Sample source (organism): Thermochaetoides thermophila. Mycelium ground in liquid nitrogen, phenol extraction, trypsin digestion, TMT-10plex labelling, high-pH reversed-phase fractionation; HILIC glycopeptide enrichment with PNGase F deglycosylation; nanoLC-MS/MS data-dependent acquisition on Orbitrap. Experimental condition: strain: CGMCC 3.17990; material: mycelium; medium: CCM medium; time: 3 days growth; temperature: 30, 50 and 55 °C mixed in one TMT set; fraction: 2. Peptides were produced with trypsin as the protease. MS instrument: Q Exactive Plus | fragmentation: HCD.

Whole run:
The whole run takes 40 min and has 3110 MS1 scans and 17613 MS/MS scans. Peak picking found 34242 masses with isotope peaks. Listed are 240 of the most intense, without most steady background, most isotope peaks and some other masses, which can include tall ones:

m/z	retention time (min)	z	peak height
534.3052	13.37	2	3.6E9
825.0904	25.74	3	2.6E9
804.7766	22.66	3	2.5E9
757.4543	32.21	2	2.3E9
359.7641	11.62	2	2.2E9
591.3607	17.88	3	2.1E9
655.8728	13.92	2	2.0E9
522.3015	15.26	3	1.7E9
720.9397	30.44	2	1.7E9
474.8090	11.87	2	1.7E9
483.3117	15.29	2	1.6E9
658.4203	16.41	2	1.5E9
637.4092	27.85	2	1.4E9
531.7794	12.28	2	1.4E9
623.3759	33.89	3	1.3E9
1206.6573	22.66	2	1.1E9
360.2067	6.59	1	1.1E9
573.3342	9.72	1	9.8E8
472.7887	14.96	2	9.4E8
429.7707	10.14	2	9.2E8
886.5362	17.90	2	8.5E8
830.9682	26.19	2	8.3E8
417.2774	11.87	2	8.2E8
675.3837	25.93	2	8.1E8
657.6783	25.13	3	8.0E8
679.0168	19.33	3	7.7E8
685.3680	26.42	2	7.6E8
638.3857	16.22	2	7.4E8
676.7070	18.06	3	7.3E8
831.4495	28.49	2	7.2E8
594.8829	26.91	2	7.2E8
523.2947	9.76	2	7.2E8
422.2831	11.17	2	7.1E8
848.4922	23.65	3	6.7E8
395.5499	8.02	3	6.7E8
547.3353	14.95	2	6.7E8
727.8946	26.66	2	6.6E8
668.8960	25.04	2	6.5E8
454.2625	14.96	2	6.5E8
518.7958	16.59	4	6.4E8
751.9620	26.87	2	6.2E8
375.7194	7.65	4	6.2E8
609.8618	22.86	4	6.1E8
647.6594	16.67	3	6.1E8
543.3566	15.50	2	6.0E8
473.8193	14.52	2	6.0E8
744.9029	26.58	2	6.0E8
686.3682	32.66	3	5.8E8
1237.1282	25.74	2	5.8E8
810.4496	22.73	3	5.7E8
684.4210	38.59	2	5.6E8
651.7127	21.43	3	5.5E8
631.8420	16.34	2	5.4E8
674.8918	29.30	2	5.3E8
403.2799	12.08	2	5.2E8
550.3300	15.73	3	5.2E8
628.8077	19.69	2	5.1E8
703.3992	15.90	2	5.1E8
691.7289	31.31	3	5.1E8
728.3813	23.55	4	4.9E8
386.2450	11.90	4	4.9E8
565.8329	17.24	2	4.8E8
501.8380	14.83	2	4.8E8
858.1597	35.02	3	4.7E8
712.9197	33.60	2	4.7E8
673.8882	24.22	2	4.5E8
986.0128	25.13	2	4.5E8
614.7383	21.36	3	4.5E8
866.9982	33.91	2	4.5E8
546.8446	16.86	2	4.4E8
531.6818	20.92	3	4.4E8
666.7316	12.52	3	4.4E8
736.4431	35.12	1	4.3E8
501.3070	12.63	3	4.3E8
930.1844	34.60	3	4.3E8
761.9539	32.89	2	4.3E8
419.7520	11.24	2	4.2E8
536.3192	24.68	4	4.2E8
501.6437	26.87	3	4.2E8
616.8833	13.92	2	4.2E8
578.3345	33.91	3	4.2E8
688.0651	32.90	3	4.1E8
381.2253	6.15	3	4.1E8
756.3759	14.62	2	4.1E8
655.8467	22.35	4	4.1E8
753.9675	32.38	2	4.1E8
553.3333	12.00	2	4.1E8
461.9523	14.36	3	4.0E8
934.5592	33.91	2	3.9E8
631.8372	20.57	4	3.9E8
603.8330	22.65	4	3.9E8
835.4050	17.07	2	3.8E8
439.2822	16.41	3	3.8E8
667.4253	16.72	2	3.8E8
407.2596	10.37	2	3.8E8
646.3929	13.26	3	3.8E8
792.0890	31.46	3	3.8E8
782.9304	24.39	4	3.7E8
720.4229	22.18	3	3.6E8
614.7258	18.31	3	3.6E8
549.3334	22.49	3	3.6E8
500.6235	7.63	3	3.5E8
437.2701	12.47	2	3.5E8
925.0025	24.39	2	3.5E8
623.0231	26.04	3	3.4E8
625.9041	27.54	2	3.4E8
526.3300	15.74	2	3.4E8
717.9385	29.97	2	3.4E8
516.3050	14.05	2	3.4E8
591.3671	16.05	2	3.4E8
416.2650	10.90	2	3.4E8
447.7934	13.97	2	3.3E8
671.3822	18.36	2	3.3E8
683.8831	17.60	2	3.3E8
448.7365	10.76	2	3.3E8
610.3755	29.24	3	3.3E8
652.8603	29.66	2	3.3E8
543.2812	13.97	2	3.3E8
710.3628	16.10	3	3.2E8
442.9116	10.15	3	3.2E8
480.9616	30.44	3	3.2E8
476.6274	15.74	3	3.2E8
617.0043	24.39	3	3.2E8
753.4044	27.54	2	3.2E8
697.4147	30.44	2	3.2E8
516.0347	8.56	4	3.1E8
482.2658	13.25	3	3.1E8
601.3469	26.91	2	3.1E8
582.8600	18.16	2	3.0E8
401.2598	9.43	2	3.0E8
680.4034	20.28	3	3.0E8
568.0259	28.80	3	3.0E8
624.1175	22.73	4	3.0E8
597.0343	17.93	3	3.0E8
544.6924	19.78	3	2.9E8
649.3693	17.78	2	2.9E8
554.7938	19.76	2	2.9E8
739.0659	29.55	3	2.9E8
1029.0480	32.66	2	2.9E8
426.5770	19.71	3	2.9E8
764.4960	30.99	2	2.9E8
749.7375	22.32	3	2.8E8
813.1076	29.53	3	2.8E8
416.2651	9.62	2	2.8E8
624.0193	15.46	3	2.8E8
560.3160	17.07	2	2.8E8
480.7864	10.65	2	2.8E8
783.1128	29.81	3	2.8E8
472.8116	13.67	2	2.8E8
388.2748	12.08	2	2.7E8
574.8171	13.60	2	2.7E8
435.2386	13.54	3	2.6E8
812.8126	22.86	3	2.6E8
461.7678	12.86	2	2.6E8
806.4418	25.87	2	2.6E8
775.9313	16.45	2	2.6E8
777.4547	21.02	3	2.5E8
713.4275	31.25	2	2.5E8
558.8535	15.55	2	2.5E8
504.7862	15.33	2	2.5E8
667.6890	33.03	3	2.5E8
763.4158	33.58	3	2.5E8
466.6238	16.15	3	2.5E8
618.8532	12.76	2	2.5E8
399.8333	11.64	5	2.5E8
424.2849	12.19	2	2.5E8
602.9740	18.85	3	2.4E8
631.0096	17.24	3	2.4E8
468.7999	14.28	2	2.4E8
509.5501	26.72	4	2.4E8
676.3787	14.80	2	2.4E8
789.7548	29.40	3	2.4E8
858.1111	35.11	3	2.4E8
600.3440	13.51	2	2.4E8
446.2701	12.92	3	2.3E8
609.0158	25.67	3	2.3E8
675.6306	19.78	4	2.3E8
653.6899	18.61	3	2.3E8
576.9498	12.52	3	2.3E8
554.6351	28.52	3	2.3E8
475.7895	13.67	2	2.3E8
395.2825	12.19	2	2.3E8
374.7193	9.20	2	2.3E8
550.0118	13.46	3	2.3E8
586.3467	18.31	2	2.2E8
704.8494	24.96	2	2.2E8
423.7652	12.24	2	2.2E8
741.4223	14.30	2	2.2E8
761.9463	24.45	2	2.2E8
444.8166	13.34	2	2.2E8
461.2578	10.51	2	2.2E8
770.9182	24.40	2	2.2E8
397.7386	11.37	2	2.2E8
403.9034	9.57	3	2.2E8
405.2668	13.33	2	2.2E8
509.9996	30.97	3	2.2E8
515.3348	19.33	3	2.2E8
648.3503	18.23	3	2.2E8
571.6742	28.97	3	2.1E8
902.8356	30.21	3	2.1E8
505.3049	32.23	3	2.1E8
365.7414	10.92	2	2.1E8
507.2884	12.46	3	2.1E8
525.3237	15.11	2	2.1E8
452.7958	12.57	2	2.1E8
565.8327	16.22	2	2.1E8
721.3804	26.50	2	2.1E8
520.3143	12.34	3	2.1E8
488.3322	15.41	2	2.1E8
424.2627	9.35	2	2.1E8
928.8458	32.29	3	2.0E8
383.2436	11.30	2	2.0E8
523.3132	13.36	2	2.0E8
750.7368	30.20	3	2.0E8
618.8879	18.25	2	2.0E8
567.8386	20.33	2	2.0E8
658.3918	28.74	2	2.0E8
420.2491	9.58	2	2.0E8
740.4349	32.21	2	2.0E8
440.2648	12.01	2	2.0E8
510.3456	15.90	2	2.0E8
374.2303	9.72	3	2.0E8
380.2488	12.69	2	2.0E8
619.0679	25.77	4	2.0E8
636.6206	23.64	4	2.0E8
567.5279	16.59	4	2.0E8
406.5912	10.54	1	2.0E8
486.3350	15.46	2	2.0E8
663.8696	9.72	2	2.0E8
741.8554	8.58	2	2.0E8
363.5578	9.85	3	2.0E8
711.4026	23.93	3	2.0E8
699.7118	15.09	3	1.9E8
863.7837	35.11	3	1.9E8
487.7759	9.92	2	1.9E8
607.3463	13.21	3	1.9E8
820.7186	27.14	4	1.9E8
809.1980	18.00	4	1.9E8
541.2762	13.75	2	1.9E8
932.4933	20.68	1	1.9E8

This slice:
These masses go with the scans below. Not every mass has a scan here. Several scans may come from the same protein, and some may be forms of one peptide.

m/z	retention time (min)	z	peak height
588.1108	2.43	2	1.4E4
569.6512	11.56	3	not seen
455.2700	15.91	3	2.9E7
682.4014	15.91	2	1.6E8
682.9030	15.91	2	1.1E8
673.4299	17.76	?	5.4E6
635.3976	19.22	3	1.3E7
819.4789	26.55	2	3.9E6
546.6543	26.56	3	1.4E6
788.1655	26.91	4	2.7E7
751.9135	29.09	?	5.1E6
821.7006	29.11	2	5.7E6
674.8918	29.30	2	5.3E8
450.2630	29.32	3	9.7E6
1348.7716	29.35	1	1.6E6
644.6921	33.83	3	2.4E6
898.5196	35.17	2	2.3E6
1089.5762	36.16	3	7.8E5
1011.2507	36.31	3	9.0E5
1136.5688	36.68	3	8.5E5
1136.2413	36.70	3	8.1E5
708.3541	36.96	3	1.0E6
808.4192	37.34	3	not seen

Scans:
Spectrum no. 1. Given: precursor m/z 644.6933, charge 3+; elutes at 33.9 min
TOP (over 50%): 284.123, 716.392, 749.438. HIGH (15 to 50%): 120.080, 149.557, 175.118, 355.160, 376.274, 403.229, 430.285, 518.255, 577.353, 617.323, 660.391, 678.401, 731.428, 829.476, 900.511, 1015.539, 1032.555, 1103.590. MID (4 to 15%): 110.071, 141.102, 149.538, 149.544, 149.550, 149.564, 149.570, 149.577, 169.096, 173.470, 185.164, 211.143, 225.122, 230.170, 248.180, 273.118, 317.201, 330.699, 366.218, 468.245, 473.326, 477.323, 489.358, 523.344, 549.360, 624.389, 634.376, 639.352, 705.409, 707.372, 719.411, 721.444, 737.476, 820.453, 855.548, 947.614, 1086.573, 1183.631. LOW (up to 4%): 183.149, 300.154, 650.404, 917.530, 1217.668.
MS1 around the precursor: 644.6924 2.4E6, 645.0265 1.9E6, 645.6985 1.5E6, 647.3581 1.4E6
Assignments: 175.118: y1+, 403.229: y3+, 518.255: y4+, 617.323: y5+, 716.392: y6+, 829.476: y7+, 900.511: y8+, 1015.539: y9+, 1086.573: y10+, 1183.631: y11+, 317.201: b1+, 430.285: b2+, 577.353: b3+, 678.401: b4+, 749.438: b5+, 917.530: b7+, 1032.555: b8+, 1103.590: b9+, 273.118: y2-NH3+, 660.391: b4-H2O+, 731.428: b5-H2O+, 549.360: a3+, 650.404: a4+, 721.444: a5+, 141.102: int AP-CO, 169.096: int AP, 284.123: int PAD, 300.154: int DAL, 355.160: int APAD, 468.245: int PADAL, 120.080: imm. F, 230.170: tag ion
Best candidate: (+229.16)-SLFTAPADALVVDLDR
Estimated probability: 99%
Alternatives: none found
Protein: UDENN domain-containing protein (CTHT_0004700, G0RXY2, Chaetomium thermophilum)

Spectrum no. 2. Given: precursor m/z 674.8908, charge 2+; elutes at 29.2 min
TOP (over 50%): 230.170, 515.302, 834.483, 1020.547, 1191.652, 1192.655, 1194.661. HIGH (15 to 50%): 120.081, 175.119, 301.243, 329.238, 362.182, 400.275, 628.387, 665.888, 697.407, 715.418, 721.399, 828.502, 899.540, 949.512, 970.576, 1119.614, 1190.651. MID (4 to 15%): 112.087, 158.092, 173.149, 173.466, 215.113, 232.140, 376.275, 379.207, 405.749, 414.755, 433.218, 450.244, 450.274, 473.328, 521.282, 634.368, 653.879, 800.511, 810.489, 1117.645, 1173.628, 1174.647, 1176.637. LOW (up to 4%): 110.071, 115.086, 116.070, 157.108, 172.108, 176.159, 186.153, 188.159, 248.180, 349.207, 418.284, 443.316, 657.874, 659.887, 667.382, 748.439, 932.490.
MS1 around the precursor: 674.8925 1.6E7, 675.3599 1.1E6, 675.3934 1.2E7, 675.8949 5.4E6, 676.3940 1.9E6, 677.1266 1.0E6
Assignments: 175.119: y1+, 232.140: y2+, 379.207: y3+, 450.244: y4+, 521.282: y5+, 634.368: y6+, 721.399: y7+, 834.483: y8+, 949.512: y9+, 1020.547: y10+, 329.238: b1+, 400.275: b2+, 515.302: b3+, 628.387: b4+, 715.418: b5+, 828.502: b6+, 899.540: b7+, 970.576: b8+, 1117.645: b9+, 157.108: y1-H2O+, 158.092: y1-NH3+, 215.113: y2-NH3+, 362.182: y3-NH3+, 433.218: y4-NH3+, 932.490: y9-NH3+, 697.407: b5-H2O+, 810.489: b6-H2O+, 301.243: a1+, 800.511: a6+, 665.888: precursor-H2O++, 112.087: imm. R-NH3, 120.081: imm. F, 230.170: tag ion
Best candidate: (+229.16)-VADLSLAAFGR
Estimated probability: 99%
Alternatives: none found
Protein: Adenosylhomocysteinase (CTHT_0031560, G0S4M7, Chaetomium thermophilum)

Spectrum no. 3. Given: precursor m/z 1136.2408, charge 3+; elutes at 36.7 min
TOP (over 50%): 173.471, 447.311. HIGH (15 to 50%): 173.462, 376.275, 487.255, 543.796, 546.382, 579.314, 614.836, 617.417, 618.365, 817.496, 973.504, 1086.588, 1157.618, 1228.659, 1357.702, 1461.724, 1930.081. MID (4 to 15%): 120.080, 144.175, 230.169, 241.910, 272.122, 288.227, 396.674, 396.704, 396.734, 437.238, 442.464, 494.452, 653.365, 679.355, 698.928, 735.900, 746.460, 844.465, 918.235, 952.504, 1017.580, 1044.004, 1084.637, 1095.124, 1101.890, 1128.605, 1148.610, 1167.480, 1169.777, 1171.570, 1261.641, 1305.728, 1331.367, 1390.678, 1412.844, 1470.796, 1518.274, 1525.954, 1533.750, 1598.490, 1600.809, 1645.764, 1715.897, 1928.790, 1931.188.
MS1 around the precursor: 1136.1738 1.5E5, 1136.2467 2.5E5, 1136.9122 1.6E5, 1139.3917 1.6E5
Assignments: 376.275: y1+, 447.311: y2+, 546.382: y3+, 617.417: y4+, 746.460: y5+, 817.496: y6+, 1017.580: y8+, 1261.641: y10+, 1390.678: y11+, 1461.724: y12+, 618.365: b4+, 844.465: b6+, 973.504: b7+, 1086.588: b8+, 1157.618: b9+, 1228.659: b10+, 1357.702: b11+, 1470.796: b12+, 1128.605: y9-H2O+, 272.122: int AAE, 120.080: imm. F, 230.169: tag ion
Best candidate: (+229.16)-SLTSPEELAAEIEAGFAAEDEAEAEAVAK(+229.16)
Estimated probability: 99%
Alternatives: none found
Protein: UDENN domain-containing protein (CTHT_0004700, G0RXY2, Chaetomium thermophilum)

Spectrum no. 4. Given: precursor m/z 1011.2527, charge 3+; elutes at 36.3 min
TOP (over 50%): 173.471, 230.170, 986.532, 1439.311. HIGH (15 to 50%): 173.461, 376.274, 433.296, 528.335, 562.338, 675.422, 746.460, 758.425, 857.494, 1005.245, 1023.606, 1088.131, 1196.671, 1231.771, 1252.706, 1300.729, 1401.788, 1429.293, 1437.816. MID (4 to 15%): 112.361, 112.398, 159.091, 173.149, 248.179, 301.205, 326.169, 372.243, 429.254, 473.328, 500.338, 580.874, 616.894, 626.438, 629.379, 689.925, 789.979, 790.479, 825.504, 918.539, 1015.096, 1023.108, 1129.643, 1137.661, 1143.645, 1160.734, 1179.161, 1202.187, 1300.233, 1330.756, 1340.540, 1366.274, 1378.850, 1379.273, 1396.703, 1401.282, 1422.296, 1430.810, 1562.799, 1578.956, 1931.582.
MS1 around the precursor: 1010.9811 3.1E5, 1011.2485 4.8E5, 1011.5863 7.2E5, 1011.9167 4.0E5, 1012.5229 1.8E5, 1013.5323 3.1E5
Assignments: -
Best candidate: unknown

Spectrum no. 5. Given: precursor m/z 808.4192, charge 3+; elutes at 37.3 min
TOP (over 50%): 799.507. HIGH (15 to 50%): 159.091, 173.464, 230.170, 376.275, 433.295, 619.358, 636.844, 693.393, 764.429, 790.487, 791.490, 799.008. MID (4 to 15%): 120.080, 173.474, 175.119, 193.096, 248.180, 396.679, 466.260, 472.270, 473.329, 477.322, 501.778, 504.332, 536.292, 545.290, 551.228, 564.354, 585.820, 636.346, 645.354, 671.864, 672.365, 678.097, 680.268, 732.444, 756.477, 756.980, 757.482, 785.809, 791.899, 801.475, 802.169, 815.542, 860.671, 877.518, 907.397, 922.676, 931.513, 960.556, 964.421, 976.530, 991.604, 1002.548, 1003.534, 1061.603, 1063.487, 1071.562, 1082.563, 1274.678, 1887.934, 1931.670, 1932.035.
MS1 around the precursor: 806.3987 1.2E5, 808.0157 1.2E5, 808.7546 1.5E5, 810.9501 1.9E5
Assignments: -
Best candidate: unknown
Several fragments fit a peptide of similar m/z: (+229.16)-LQLDTMASVTAALIAESTK(+229.16)/3 at m/z 807.79, with 376.275: y1+, 477.322: y2+, 564.354: y3+, 693.393: y4+, 877.518: y6+, 931.513: b6+, 1002.548: b7+

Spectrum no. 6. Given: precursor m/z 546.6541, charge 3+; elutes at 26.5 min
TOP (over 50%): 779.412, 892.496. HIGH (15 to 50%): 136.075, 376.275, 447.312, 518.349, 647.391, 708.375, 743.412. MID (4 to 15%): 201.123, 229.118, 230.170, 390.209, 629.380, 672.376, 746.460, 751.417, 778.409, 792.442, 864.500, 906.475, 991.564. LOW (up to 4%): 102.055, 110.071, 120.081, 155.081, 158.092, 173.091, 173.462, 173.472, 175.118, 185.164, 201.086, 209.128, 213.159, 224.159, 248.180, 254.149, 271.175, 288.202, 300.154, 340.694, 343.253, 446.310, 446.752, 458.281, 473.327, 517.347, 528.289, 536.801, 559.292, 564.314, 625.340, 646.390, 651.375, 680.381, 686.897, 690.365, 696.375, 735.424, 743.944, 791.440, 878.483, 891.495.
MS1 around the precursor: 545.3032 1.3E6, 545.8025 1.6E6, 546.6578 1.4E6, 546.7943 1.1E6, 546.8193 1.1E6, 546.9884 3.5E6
Assignments: 376.275: y1+, 447.312: y2+, 224.159: y2++, 518.349: y3+, 647.391: y4+, 746.460: y5+, 343.253: b1+, 458.281: b2+, 708.375: b4+, 779.412: b5+, 892.496: b6+, 991.564: b7+, 629.380: y4-H2O+, 690.365: b4-H2O+, 680.381: a4+, 751.417: a5+, 864.500: a6+, 173.091: int EA-CO, 185.164: int IV-CO, 201.086: int EA, 201.123: int VE-CO, 213.159: int IV, 229.118: int VE, 300.154: int VEA, 102.055: imm. E, 136.075: imm. Y, 230.170: tag ion
Best candidate: (+229.16)-LDSYAIVEAAK(+229.16)
Estimated probability: 99%
Alternatives: none found
Protein: P/Homo B domain-containing protein (CTHT_0073410, G0SHU5, Chaetomium thermophilum)

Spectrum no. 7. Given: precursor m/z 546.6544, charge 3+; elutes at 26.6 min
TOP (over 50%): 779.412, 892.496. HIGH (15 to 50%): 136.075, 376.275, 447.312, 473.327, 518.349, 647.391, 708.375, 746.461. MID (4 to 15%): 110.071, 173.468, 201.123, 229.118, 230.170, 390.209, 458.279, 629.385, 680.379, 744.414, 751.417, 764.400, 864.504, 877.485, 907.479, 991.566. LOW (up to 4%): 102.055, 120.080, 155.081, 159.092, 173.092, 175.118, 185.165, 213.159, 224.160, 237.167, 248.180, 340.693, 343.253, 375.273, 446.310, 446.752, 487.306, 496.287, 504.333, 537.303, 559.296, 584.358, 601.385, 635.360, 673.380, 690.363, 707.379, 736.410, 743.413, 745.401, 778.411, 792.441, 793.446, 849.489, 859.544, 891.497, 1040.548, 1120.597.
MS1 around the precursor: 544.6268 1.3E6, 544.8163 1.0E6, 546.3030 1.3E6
The same precursor as scan 6 and at about the same time. Recurring here: that scan's b6+, b7+, y1+, y2+, y2++, y3+, y4+ and y5+.
Assignments: 376.275: y1+, 447.312: y2+, 224.160: y2++, 518.349: y3+, 647.391: y4+, 746.461: y5+, 859.544: y6+, 343.253: b1+, 458.279: b2+, 708.375: b4+, 779.412: b5+, 892.496: b6+, 991.566: b7+, 1120.597: b8+, 629.385: y4-H2O+, 690.363: b4-H2O+, 680.379: a4+, 751.417: a5+, 864.504: a6+, 185.165: int IV-CO, 201.123: int VE-CO, 213.159: int IV, 229.118: int VE, 102.055: imm. E, 136.075: imm. Y, 230.170: tag ion
Best candidate: (+229.16)-LDSYAIVEAAK(+229.16)
Estimated probability: 99%
Alternatives: none found
Protein: P/Homo B domain-containing protein (CTHT_0073410, G0SHU5, Chaetomium thermophilum)

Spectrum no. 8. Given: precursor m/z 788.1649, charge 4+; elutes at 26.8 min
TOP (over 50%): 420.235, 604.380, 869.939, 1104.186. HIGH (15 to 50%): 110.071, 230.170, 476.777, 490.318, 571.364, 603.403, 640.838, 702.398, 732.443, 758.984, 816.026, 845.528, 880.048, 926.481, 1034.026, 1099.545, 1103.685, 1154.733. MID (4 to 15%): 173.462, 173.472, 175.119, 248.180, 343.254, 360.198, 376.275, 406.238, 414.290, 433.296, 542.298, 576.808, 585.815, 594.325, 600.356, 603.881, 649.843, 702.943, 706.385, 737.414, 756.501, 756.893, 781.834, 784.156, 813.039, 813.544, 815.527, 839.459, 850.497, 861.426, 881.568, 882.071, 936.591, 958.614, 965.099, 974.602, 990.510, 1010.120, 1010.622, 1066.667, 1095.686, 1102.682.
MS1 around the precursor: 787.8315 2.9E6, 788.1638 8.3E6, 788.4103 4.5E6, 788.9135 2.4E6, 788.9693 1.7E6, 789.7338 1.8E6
Assignments: 175.119: y1+, 360.198: y3+, 756.893: y14++, 869.939: y16++, 926.481: y17++, 990.510: y18++, 1034.026: y19++, 1099.545: y20++, 343.254: b1+, 571.364: b3+, 702.398: b4+, 839.459: b5+, 420.235: b5++, 476.777: b6++, 542.298: b7++, 585.815: b8++, 649.843: b9++, 706.385: b10++, 861.426: y16-NH3++, 576.808: b8-H2O++, 640.838: b9-H2O++, 110.071: imm. H, 230.170: tag ion
Best candidate: (+229.16)-LVEMHLMSQLPETVRPGIGVEEDNAR
Estimated probability: 90%
Alternatives: none found
Protein: Histone acetyltransferase type B catalytic subunit (CTHT_0069790, G0SHF0, Chaetomium thermophilum)

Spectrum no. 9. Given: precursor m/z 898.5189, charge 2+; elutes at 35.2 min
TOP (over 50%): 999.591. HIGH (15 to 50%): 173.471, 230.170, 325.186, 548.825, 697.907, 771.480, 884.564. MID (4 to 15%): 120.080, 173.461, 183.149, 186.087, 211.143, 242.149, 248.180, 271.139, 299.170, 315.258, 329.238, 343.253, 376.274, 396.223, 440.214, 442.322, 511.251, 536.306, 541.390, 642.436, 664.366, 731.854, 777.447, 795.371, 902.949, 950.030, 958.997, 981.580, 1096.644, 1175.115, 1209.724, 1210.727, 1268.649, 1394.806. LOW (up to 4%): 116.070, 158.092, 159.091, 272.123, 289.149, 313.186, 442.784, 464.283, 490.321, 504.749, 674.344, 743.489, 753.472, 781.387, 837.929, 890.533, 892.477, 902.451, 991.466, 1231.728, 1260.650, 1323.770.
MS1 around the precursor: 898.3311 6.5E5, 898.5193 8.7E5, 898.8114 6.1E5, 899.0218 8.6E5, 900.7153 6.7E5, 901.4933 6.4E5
Assignments: 289.149: y3+, 329.238: b1+, 442.322: b2+, 541.390: b3+, 642.436: b4+, 771.480: b5+, 884.564: b6+, 999.591: b7+, 1096.644: b8+, 1209.724: b9+, 1323.770: b10+, 1394.806: b11+, 271.139: y3-H2O+, 272.123: y3-NH3+, 753.472: b5-H2O+, 981.580: b7-H2O+, 743.489: a5+, 299.170: int INA, 313.186: int ALQ, 325.186: int PIN, 396.223: int PINA, 440.214: int DPIN, 230.170: tag ion, 1210.727: b9+ iso1
Best candidate: (+229.16)-VLVTEIDPINALQAA
Estimated probability: 99%
Alternatives: none found
Protein: Adenosylhomocysteinase (CTHT_0031560, G0S4M7, Chaetomium thermophilum)

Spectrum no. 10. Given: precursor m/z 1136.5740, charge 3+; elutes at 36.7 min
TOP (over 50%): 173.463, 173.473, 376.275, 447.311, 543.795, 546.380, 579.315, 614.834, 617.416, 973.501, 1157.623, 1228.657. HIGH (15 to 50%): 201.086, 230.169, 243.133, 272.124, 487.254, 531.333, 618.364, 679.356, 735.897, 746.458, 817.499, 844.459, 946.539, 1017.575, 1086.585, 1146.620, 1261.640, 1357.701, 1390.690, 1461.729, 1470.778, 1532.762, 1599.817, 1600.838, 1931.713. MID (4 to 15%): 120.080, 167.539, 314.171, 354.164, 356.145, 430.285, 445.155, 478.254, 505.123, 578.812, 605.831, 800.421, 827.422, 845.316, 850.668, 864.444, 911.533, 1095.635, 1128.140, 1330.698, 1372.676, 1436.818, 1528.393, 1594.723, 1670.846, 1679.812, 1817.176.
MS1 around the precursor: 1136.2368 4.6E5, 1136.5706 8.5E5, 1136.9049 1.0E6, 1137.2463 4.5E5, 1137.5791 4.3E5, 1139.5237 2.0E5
Assignments: 376.275: y1+, 447.311: y2+, 546.380: y3+, 617.416: y4+, 746.458: y5+, 817.499: y6+, 946.539: y7+, 1017.575: y8+, 1146.620: y9+, 1261.640: y10+, 1390.690: y11+, 1461.729: y12+, 1532.762: y13+, 430.285: b2+, 531.333: b3+, 618.364: b4+, 844.459: b6+, 973.501: b7+, 1086.585: b8+, 1157.623: b9+, 1228.657: b10+, 1357.701: b11+, 1470.778: b12+, 1599.817: b13+, 1372.676: y11-H2O+, 201.086: int AE, 243.133: int EL, 272.124: int AAE, 314.171: int ELA, 356.145: int PEE, 445.155: int AEDE, 120.080: imm. F, 230.169: tag ion
Best candidate: (+229.16)-SLTSPEELAAEIEAGFAAEDEAEAEAVAK(+229.16) with an M+1 precursor
Estimated probability: 99%
Alternatives: none found
Protein: UDENN domain-containing protein (CTHT_0004700, G0RXY2, Chaetomium thermophilum)

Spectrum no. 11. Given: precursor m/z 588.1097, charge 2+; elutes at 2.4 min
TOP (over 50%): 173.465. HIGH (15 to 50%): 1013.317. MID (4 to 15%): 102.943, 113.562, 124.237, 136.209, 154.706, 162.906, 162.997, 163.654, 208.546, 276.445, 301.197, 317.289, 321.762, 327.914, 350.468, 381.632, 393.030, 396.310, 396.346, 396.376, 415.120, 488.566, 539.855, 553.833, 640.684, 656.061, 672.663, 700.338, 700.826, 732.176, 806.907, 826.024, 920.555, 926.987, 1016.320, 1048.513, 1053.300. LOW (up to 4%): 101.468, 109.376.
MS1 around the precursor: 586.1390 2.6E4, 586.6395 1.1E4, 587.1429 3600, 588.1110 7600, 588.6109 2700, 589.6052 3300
Assignments: -
Best candidate: unknown

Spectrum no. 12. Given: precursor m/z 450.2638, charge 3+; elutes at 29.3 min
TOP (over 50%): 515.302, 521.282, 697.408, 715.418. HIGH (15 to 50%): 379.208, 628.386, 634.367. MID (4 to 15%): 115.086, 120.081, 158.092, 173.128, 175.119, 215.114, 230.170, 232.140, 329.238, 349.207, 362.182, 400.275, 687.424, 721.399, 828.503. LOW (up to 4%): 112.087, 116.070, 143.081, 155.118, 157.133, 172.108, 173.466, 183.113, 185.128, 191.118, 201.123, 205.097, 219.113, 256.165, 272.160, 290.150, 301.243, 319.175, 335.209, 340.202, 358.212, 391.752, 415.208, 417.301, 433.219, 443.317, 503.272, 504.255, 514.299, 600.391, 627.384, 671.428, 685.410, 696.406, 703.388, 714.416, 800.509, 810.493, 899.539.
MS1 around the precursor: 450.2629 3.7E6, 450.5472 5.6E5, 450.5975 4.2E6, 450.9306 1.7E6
Same neutral mass as scan 2, at another charge and at about the same time. Shared peaks include that scan's b6+, b7+, y1+, y2+, y3+, y5+, y6+ and y7+.
Assignments: 175.119: y1+, 232.140: y2+, 379.208: y3+, 521.282: y5+, 634.367: y6+, 721.399: y7+, 329.238: b1+, 400.275: b2+, 515.302: b3+, 628.386: b4+, 715.418: b5+, 828.503: b6+, 899.539: b7+, 158.092: y1-NH3+, 215.114: y2-NH3+, 362.182: y3-NH3+, 433.219: y4-NH3+, 504.255: y5-NH3+, 703.388: y7-H2O+, 697.408: b5-H2O+, 810.493: b6-H2O+, 301.243: a1+, 600.391: a4+, 687.424: a5+, 800.509: a6+, 115.086: int AA-CO, 143.081: int AA, 157.133: int LA-CO, 173.128: int LS-CO, 183.113: int LS-H2O, 185.128: int LA, 191.118: int AF-CO, 201.123: int LS, 205.097: int FG, 219.113: int AF, 256.165: int LAA, 272.160: int SLA, 290.150: int AAF, 112.087: imm. R-NH3, 120.081: imm. F, 230.170: tag ion
Best candidate: (+229.16)-VADLSLAAFGR
Estimated probability: 99%
Alternatives: none found
Protein: Adenosylhomocysteinase (CTHT_0031560, G0S4M7, Chaetomium thermophilum)

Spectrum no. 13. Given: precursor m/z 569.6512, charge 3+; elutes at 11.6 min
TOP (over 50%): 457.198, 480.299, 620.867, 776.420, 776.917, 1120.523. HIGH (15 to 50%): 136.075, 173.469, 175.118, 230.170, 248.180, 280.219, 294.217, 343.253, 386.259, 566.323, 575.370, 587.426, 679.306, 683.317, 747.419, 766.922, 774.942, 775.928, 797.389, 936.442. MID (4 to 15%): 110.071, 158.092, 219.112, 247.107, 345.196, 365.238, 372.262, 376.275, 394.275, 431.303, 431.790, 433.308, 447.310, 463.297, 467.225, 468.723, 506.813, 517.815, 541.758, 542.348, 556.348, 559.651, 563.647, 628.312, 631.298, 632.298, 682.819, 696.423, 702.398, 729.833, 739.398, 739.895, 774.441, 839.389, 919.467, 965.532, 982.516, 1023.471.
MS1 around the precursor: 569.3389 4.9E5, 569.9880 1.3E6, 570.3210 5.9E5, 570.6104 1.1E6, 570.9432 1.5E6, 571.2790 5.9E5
Assignments: 175.118: y1+, 467.225: y3+, 839.389: y7+, 936.442: y8+, 468.723: y8++, 1023.471: y9+, 1120.523: y10+, 587.426: b1+, 294.217: b1++, 386.259: b3++, 463.297: b5++, 506.813: b6++, 556.348: b7++, 620.867: b8++, 702.398: b9++, 766.922: b10++, 158.092: y1-NH3+, 563.647: precursor-H2O+++, 136.075: imm. Y, 230.170: tag ion
Best candidate: (+229.16)-K(+229.16)PSPGSVEYER
Estimated probability: 99%
Alternatives: none found
Protein: F-box domain-containing protein (CTHT_0040190, G0S8S7, Chaetomium thermophilum)

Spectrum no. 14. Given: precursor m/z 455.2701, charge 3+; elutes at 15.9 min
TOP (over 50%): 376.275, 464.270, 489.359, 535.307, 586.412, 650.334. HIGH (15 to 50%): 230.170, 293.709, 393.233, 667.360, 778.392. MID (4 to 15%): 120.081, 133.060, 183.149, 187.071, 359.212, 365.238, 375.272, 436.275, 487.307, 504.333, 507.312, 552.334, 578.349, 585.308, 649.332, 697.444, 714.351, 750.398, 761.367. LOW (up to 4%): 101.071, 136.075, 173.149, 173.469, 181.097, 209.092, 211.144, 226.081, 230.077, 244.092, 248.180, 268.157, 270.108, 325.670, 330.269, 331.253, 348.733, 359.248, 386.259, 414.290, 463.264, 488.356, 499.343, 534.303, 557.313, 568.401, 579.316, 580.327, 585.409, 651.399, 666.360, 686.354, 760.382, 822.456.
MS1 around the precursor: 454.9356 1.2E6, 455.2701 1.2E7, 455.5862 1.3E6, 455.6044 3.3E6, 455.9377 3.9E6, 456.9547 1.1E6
Assignments: 376.275: y1+, 489.359: y2+, 586.412: y3+, 293.709: y3++, 393.233: b1+, 464.270: b2+, 535.307: b3+, 650.334: b4+, 778.392: b5+, 359.248: y1-NH3+, 568.401: y3-H2O+, 697.444: y4-NH3+, 760.382: b5-H2O+, 761.367: b5-NH3+, 365.238: a1+, 436.275: a2+, 507.312: a3+, 750.398: a5+, 183.149: int PL-CO, 187.071: int AD, 211.144: int PL, 244.092: int DQ, 101.071: imm. Q, 136.075: imm. Y, 230.170: tag ion
Best candidate: (+229.16)-YAADQPLK(+229.16)
Estimated probability: 99%
Alternatives: none found
Protein: Adenosylhomocysteinase (CTHT_0031560, G0S4M7, Chaetomium thermophilum)

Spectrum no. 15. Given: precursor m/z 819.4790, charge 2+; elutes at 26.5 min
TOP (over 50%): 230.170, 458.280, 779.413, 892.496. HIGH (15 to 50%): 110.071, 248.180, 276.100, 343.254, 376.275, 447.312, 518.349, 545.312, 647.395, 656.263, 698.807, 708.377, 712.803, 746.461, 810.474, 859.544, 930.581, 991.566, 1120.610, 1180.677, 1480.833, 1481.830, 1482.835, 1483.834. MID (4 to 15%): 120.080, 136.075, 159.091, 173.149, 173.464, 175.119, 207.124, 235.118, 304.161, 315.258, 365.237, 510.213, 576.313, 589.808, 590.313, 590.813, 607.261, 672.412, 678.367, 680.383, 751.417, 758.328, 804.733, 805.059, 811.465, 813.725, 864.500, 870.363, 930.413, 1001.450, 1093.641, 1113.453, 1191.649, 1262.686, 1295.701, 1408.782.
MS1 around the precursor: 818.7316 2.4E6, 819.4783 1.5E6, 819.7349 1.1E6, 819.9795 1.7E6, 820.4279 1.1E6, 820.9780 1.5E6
Same neutral mass as scan 7, at another charge and at about the same time. Recurring here: that scan's b7+, b8+, y1+, y2+, y3+, y4+, y5+ and y6+.
Assignments: 376.275: y1+, 447.312: y2+, 518.349: y3+, 647.395: y4+, 746.461: y5+, 859.544: y6+, 930.581: y7+, 1093.641: y8+, 1180.677: y9+, 1295.701: y10+, 343.254: b1+, 458.280: b2+, 545.312: b3+, 708.377: b4+, 779.413: b5+, 892.496: b6+, 991.566: b7+, 1120.610: b8+, 1191.649: b9+, 1262.686: b10+, 315.258: a1+, 680.383: a4+, 751.417: a5+, 864.500: a6+, 810.474: precursor-H2O++, 136.075: imm. Y, 230.170: tag ion
Best candidate: (+229.16)-LDSYAIVEAAK(+229.16)
Estimated probability: 99%
Alternatives: none found
Protein: P/Homo B domain-containing protein (CTHT_0073410, G0SHU5, Chaetomium thermophilum)

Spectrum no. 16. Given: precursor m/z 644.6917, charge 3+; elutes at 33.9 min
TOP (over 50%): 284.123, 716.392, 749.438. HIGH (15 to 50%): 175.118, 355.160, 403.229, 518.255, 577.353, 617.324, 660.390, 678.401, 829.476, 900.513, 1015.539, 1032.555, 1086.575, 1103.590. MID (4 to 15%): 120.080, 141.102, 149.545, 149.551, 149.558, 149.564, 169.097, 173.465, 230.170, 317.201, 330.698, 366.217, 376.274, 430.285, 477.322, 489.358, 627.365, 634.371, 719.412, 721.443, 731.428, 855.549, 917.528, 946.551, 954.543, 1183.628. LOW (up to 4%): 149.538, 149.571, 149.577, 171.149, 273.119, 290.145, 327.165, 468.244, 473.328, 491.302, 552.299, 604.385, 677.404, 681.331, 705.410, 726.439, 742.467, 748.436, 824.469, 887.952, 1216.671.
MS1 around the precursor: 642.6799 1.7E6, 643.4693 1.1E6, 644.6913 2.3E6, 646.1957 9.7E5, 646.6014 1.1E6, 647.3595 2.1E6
Same precursor as scan 1 and at about the same time. The peaks in common include that scan's y4+, y5+, y6+, y7+, y8+, y9+, y10+ and y11+.
Assignments: 175.118: y1+, 290.145: y2+, 403.229: y3+, 518.255: y4+, 617.324: y5+, 716.392: y6+, 829.476: y7+, 900.513: y8+, 1015.539: y9+, 1086.575: y10+, 1183.628: y11+, 317.201: b1+, 430.285: b2+, 577.353: b3+, 678.401: b4+, 749.438: b5+, 917.528: b7+, 1032.555: b8+, 1103.590: b9+, 1216.671: b10+, 273.119: y2-NH3+, 660.390: b4-H2O+, 731.428: b5-H2O+, 721.443: a5+, 141.102: int AP-CO, 169.097: int AP, 284.123: int PAD, 355.160: int APAD, 468.244: int PADAL, 120.080: imm. F, 230.170: tag ion
Best candidate: (+229.16)-SLFTAPADALVVDLDR
Estimated probability: 99%
Alternatives: none found
Protein: UDENN domain-containing protein (CTHT_0004700, G0RXY2, Chaetomium thermophilum)

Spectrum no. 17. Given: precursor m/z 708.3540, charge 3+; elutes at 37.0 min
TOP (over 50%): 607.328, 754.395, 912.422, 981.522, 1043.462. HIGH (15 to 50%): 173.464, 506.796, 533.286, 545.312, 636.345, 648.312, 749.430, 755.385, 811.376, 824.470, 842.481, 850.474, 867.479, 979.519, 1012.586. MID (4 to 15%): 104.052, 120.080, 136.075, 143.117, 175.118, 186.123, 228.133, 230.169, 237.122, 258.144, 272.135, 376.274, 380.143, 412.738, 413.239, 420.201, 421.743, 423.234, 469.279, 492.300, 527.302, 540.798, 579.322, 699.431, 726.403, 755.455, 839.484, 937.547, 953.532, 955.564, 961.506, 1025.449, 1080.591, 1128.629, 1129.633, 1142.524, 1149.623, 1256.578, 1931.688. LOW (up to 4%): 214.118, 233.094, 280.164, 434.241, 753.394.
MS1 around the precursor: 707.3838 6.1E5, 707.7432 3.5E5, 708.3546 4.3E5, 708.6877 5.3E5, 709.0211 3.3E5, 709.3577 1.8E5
Assignments: 175.118: y1+, 420.201: y3+, 533.286: y4+, 648.312: y5+, 811.376: y6+, 912.422: y7+, 1043.462: y8+, 1142.524: y9+, 1256.578: y10+, 492.300: b2+, 607.328: b3+, 754.395: b4+, 867.479: b5+, 981.522: b6+, 1080.591: b7+, 272.135: y2-NH3+, 1025.449: y8-H2O+, 726.403: a4+, 839.484: a5+, 953.532: a6+, 186.123: int NV-CO, 214.118: int NV, 228.133: int LN, 233.094: int MT, 380.143: int TYD, 104.052: imm. M, 120.080: imm. F, 136.075: imm. Y, 230.169: tag ion
Best candidate: (+229.16)-YVDFLNVMTYDLMNR
Estimated probability: 99%
Alternatives: none found
Protein: chitinase (CTHT_0048020, G0SAW4, Chaetomium thermophilum)

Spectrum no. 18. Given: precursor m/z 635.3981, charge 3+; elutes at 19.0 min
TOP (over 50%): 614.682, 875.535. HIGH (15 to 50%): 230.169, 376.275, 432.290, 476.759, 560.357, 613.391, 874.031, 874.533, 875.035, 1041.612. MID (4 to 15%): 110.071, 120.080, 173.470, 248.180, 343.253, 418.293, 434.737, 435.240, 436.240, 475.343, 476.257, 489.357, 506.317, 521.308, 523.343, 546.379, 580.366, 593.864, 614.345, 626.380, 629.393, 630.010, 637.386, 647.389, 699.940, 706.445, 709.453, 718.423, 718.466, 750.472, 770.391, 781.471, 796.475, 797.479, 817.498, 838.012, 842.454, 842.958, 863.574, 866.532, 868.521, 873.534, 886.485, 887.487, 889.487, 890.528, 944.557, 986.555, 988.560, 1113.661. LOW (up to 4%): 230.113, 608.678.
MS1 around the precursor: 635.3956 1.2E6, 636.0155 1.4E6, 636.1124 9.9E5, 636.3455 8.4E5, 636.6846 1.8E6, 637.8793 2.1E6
Assignments: 376.275: y1+, 489.357: y2+, 718.466: y5+, 944.557: y7+, 1041.612: y8+, 521.308: y8++, 699.940: y9++, 781.471: y10++, 343.253: b1+, 506.317: b2+, 863.574: b3+, 432.290: b3++, 593.864: b6++, 629.393: precursor-H2O+++, 230.169: tag ion
Best candidate: (+229.16)-LYK(+229.16)PPEGTALK(+229.16)
Estimated probability: 99%
Alternatives: none found
Protein: Pyrimidine-specific carbamoyl phosphate synthase-aspartate carbamoyl transferase (CTHT_0032600, G0S583, Chaetomium thermophilum)

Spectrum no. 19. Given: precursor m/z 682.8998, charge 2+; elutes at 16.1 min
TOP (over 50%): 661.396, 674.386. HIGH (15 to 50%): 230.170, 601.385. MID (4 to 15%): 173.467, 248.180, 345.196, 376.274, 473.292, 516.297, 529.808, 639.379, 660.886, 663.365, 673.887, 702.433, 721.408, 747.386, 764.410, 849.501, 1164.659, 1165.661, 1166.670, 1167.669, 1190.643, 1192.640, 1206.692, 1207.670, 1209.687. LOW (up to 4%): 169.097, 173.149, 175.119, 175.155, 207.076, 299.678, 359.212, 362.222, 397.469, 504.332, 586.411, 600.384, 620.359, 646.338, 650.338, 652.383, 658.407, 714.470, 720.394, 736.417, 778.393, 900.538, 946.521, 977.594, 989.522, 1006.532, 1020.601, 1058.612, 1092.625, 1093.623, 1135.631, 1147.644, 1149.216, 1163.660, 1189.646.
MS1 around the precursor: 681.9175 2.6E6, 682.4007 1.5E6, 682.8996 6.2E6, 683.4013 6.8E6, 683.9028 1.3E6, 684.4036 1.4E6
Assignments: 376.274: y1+, 586.411: y3+, 714.470: y4+, 900.538: y6+, 650.338: b4+, 778.393: b5+, 673.887: precursor-NH3++, 230.170: tag ion, 674.386: precursor-NH3++ iso1
Best candidate: (+229.16)-YAADQPLK(+229.16) with an M+1 precursor
Estimated probability: 35%
Alternatives: none found
Protein: Adenosylhomocysteinase (CTHT_0031560, G0S4M7, Chaetomium thermophilum), if the peptide is right

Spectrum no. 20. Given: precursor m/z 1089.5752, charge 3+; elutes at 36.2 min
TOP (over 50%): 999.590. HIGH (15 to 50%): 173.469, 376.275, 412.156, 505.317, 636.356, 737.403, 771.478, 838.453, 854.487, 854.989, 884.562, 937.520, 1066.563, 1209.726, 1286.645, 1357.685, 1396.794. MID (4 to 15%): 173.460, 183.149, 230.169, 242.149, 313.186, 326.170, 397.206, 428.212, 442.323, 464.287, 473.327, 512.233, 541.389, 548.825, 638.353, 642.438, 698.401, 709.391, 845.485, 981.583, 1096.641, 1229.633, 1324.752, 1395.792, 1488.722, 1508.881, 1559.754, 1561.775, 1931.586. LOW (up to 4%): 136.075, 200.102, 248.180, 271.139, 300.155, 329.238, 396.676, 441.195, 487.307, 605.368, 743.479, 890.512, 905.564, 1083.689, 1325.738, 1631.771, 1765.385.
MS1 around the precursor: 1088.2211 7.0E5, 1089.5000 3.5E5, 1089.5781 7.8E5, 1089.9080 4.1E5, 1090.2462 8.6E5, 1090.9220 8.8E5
Relative to scan 9, this peptide measures about 1470.68 Da heavier. Shared peaks include that scan's b2+, b3+, b4+, b5+, b6+, b7+, b8+ and b9+.
Assignments: 376.275: y1+, 505.317: y2+, 636.356: y3+, 737.403: y4+, 838.453: y5+, 937.520: y6+, 1066.563: y7+, 1229.633: y8+, 1286.645: y9+, 1357.685: y10+, 1488.722: y11+, 1559.754: y12+, 329.238: b1+, 442.323: b2+, 541.389: b3+, 642.438: b4+, 771.478: b5+, 884.562: b6+, 999.590: b7+, 1096.641: b8+, 1209.726: b9+, 1324.752: b10+, 1395.792: b11+, 1508.881: b12+, 487.307: y2-H2O+, 981.583: b7-H2O+, 743.479: a5+, 200.102: int QA, 242.149: int LQ, 271.139: int QAA, 300.155: int IN(+0.98)A, 313.186: int ALQ, 326.170: int IDP, 397.206: int PIN(+0.98)A, 428.212: int N(+0.98)ALQ, 441.195: int DPIN(+0.98), 638.353: int PIN(+0.98)ALQ, 136.075: imm. Y, 230.169: tag ion, 1396.794: b11+ iso1
Best candidate: (+229.16)-VLVTEIDPIN(+0.98)ALQAAMAGYEVTTMEK(+229.16)
Estimated probability: 99%
Alternatives: none found
Protein: Adenosylhomocysteinase (CTHT_0031560, G0S4M7, Chaetomium thermophilum)

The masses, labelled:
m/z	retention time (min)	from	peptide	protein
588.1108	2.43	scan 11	unknown	-
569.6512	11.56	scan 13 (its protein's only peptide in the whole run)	(+229.16)-K(+229.16)PSPGSVEYER	F-box domain-containing protein (G0S8S7) (rests on one peptide)
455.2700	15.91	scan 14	(+229.16)-YAADQPLK(+229.16)	Adenosylhomocysteinase (G0S4M7)
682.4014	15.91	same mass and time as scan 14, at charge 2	(+229.16)-YAADQPLK(+229.16)	Adenosylhomocysteinase (G0S4M7)
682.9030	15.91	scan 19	(+229.16)-YAADQPLK(+229.16) with an M+1 precursor (only a guess)	Adenosylhomocysteinase (G0S4M7), if the peptide is right
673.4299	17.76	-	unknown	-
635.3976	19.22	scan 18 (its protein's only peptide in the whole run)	(+229.16)-LYK(+229.16)PPEGTALK(+229.16)	Pyrimidine-specific carbamoyl phosphate synthase-aspartate carbamoyl transferase (G0S583) (rests on one peptide)
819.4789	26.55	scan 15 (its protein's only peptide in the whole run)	(+229.16)-LDSYAIVEAAK(+229.16)	P/Homo B domain-containing protein (G0SHU5) (rests on one peptide)
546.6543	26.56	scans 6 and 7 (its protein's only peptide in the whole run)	(+229.16)-LDSYAIVEAAK(+229.16)	P/Homo B domain-containing protein (G0SHU5) (rests on one peptide)
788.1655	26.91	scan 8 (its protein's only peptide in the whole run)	(+229.16)-LVEMHLMSQLPETVRPGIGVEEDNAR	Histone acetyltransferase type B catalytic subunit (G0SHF0) (rests on one peptide)
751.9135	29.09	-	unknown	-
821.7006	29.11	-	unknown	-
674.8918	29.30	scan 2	(+229.16)-VADLSLAAFGR	Adenosylhomocysteinase (G0S4M7)
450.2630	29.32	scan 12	(+229.16)-VADLSLAAFGR	Adenosylhomocysteinase (G0S4M7)
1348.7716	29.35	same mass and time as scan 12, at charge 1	(+229.16)-VADLSLAAFGR	Adenosylhomocysteinase (G0S4M7)
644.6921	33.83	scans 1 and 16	(+229.16)-SLFTAPADALVVDLDR	UDENN domain-containing protein (G0RXY2)
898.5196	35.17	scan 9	(+229.16)-VLVTEIDPINALQAA	Adenosylhomocysteinase (G0S4M7)
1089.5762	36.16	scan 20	(+229.16)-VLVTEIDPIN(+0.98)ALQAAMAGYEVTTMEK(+229.16)	Adenosylhomocysteinase (G0S4M7)
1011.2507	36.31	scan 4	unknown	-
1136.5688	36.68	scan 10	(+229.16)-SLTSPEELAAEIEAGFAAEDEAEAEAVAK(+229.16) with an M+1 precursor	UDENN domain-containing protein (G0RXY2)
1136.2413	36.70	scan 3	(+229.16)-SLTSPEELAAEIEAGFAAEDEAEAEAVAK(+229.16)	UDENN domain-containing protein (G0RXY2)
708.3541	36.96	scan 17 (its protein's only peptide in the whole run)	(+229.16)-YVDFLNVMTYDLMNR	chitinase (G0SAW4) (rests on one peptide)
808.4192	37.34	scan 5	unknown	-

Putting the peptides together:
- Scans 1, 3, 10 and 16: 2 peptides of UDENN domain-containing protein (CTHT_0004700, G0RXY2, Chaetomium thermophilum). These scans cover residues 365-380 and 673-701 of its 1103 residues.
- Scans 2, 9, 12, 14 and 20: 4 peptides of Adenosylhomocysteinase (CTHT_0031560, G0S4M7, Chaetomium thermophilum). These scans cover residues 10-20, 40-47 and 242-267 of its 449 residues. Scan 19 may belong here too.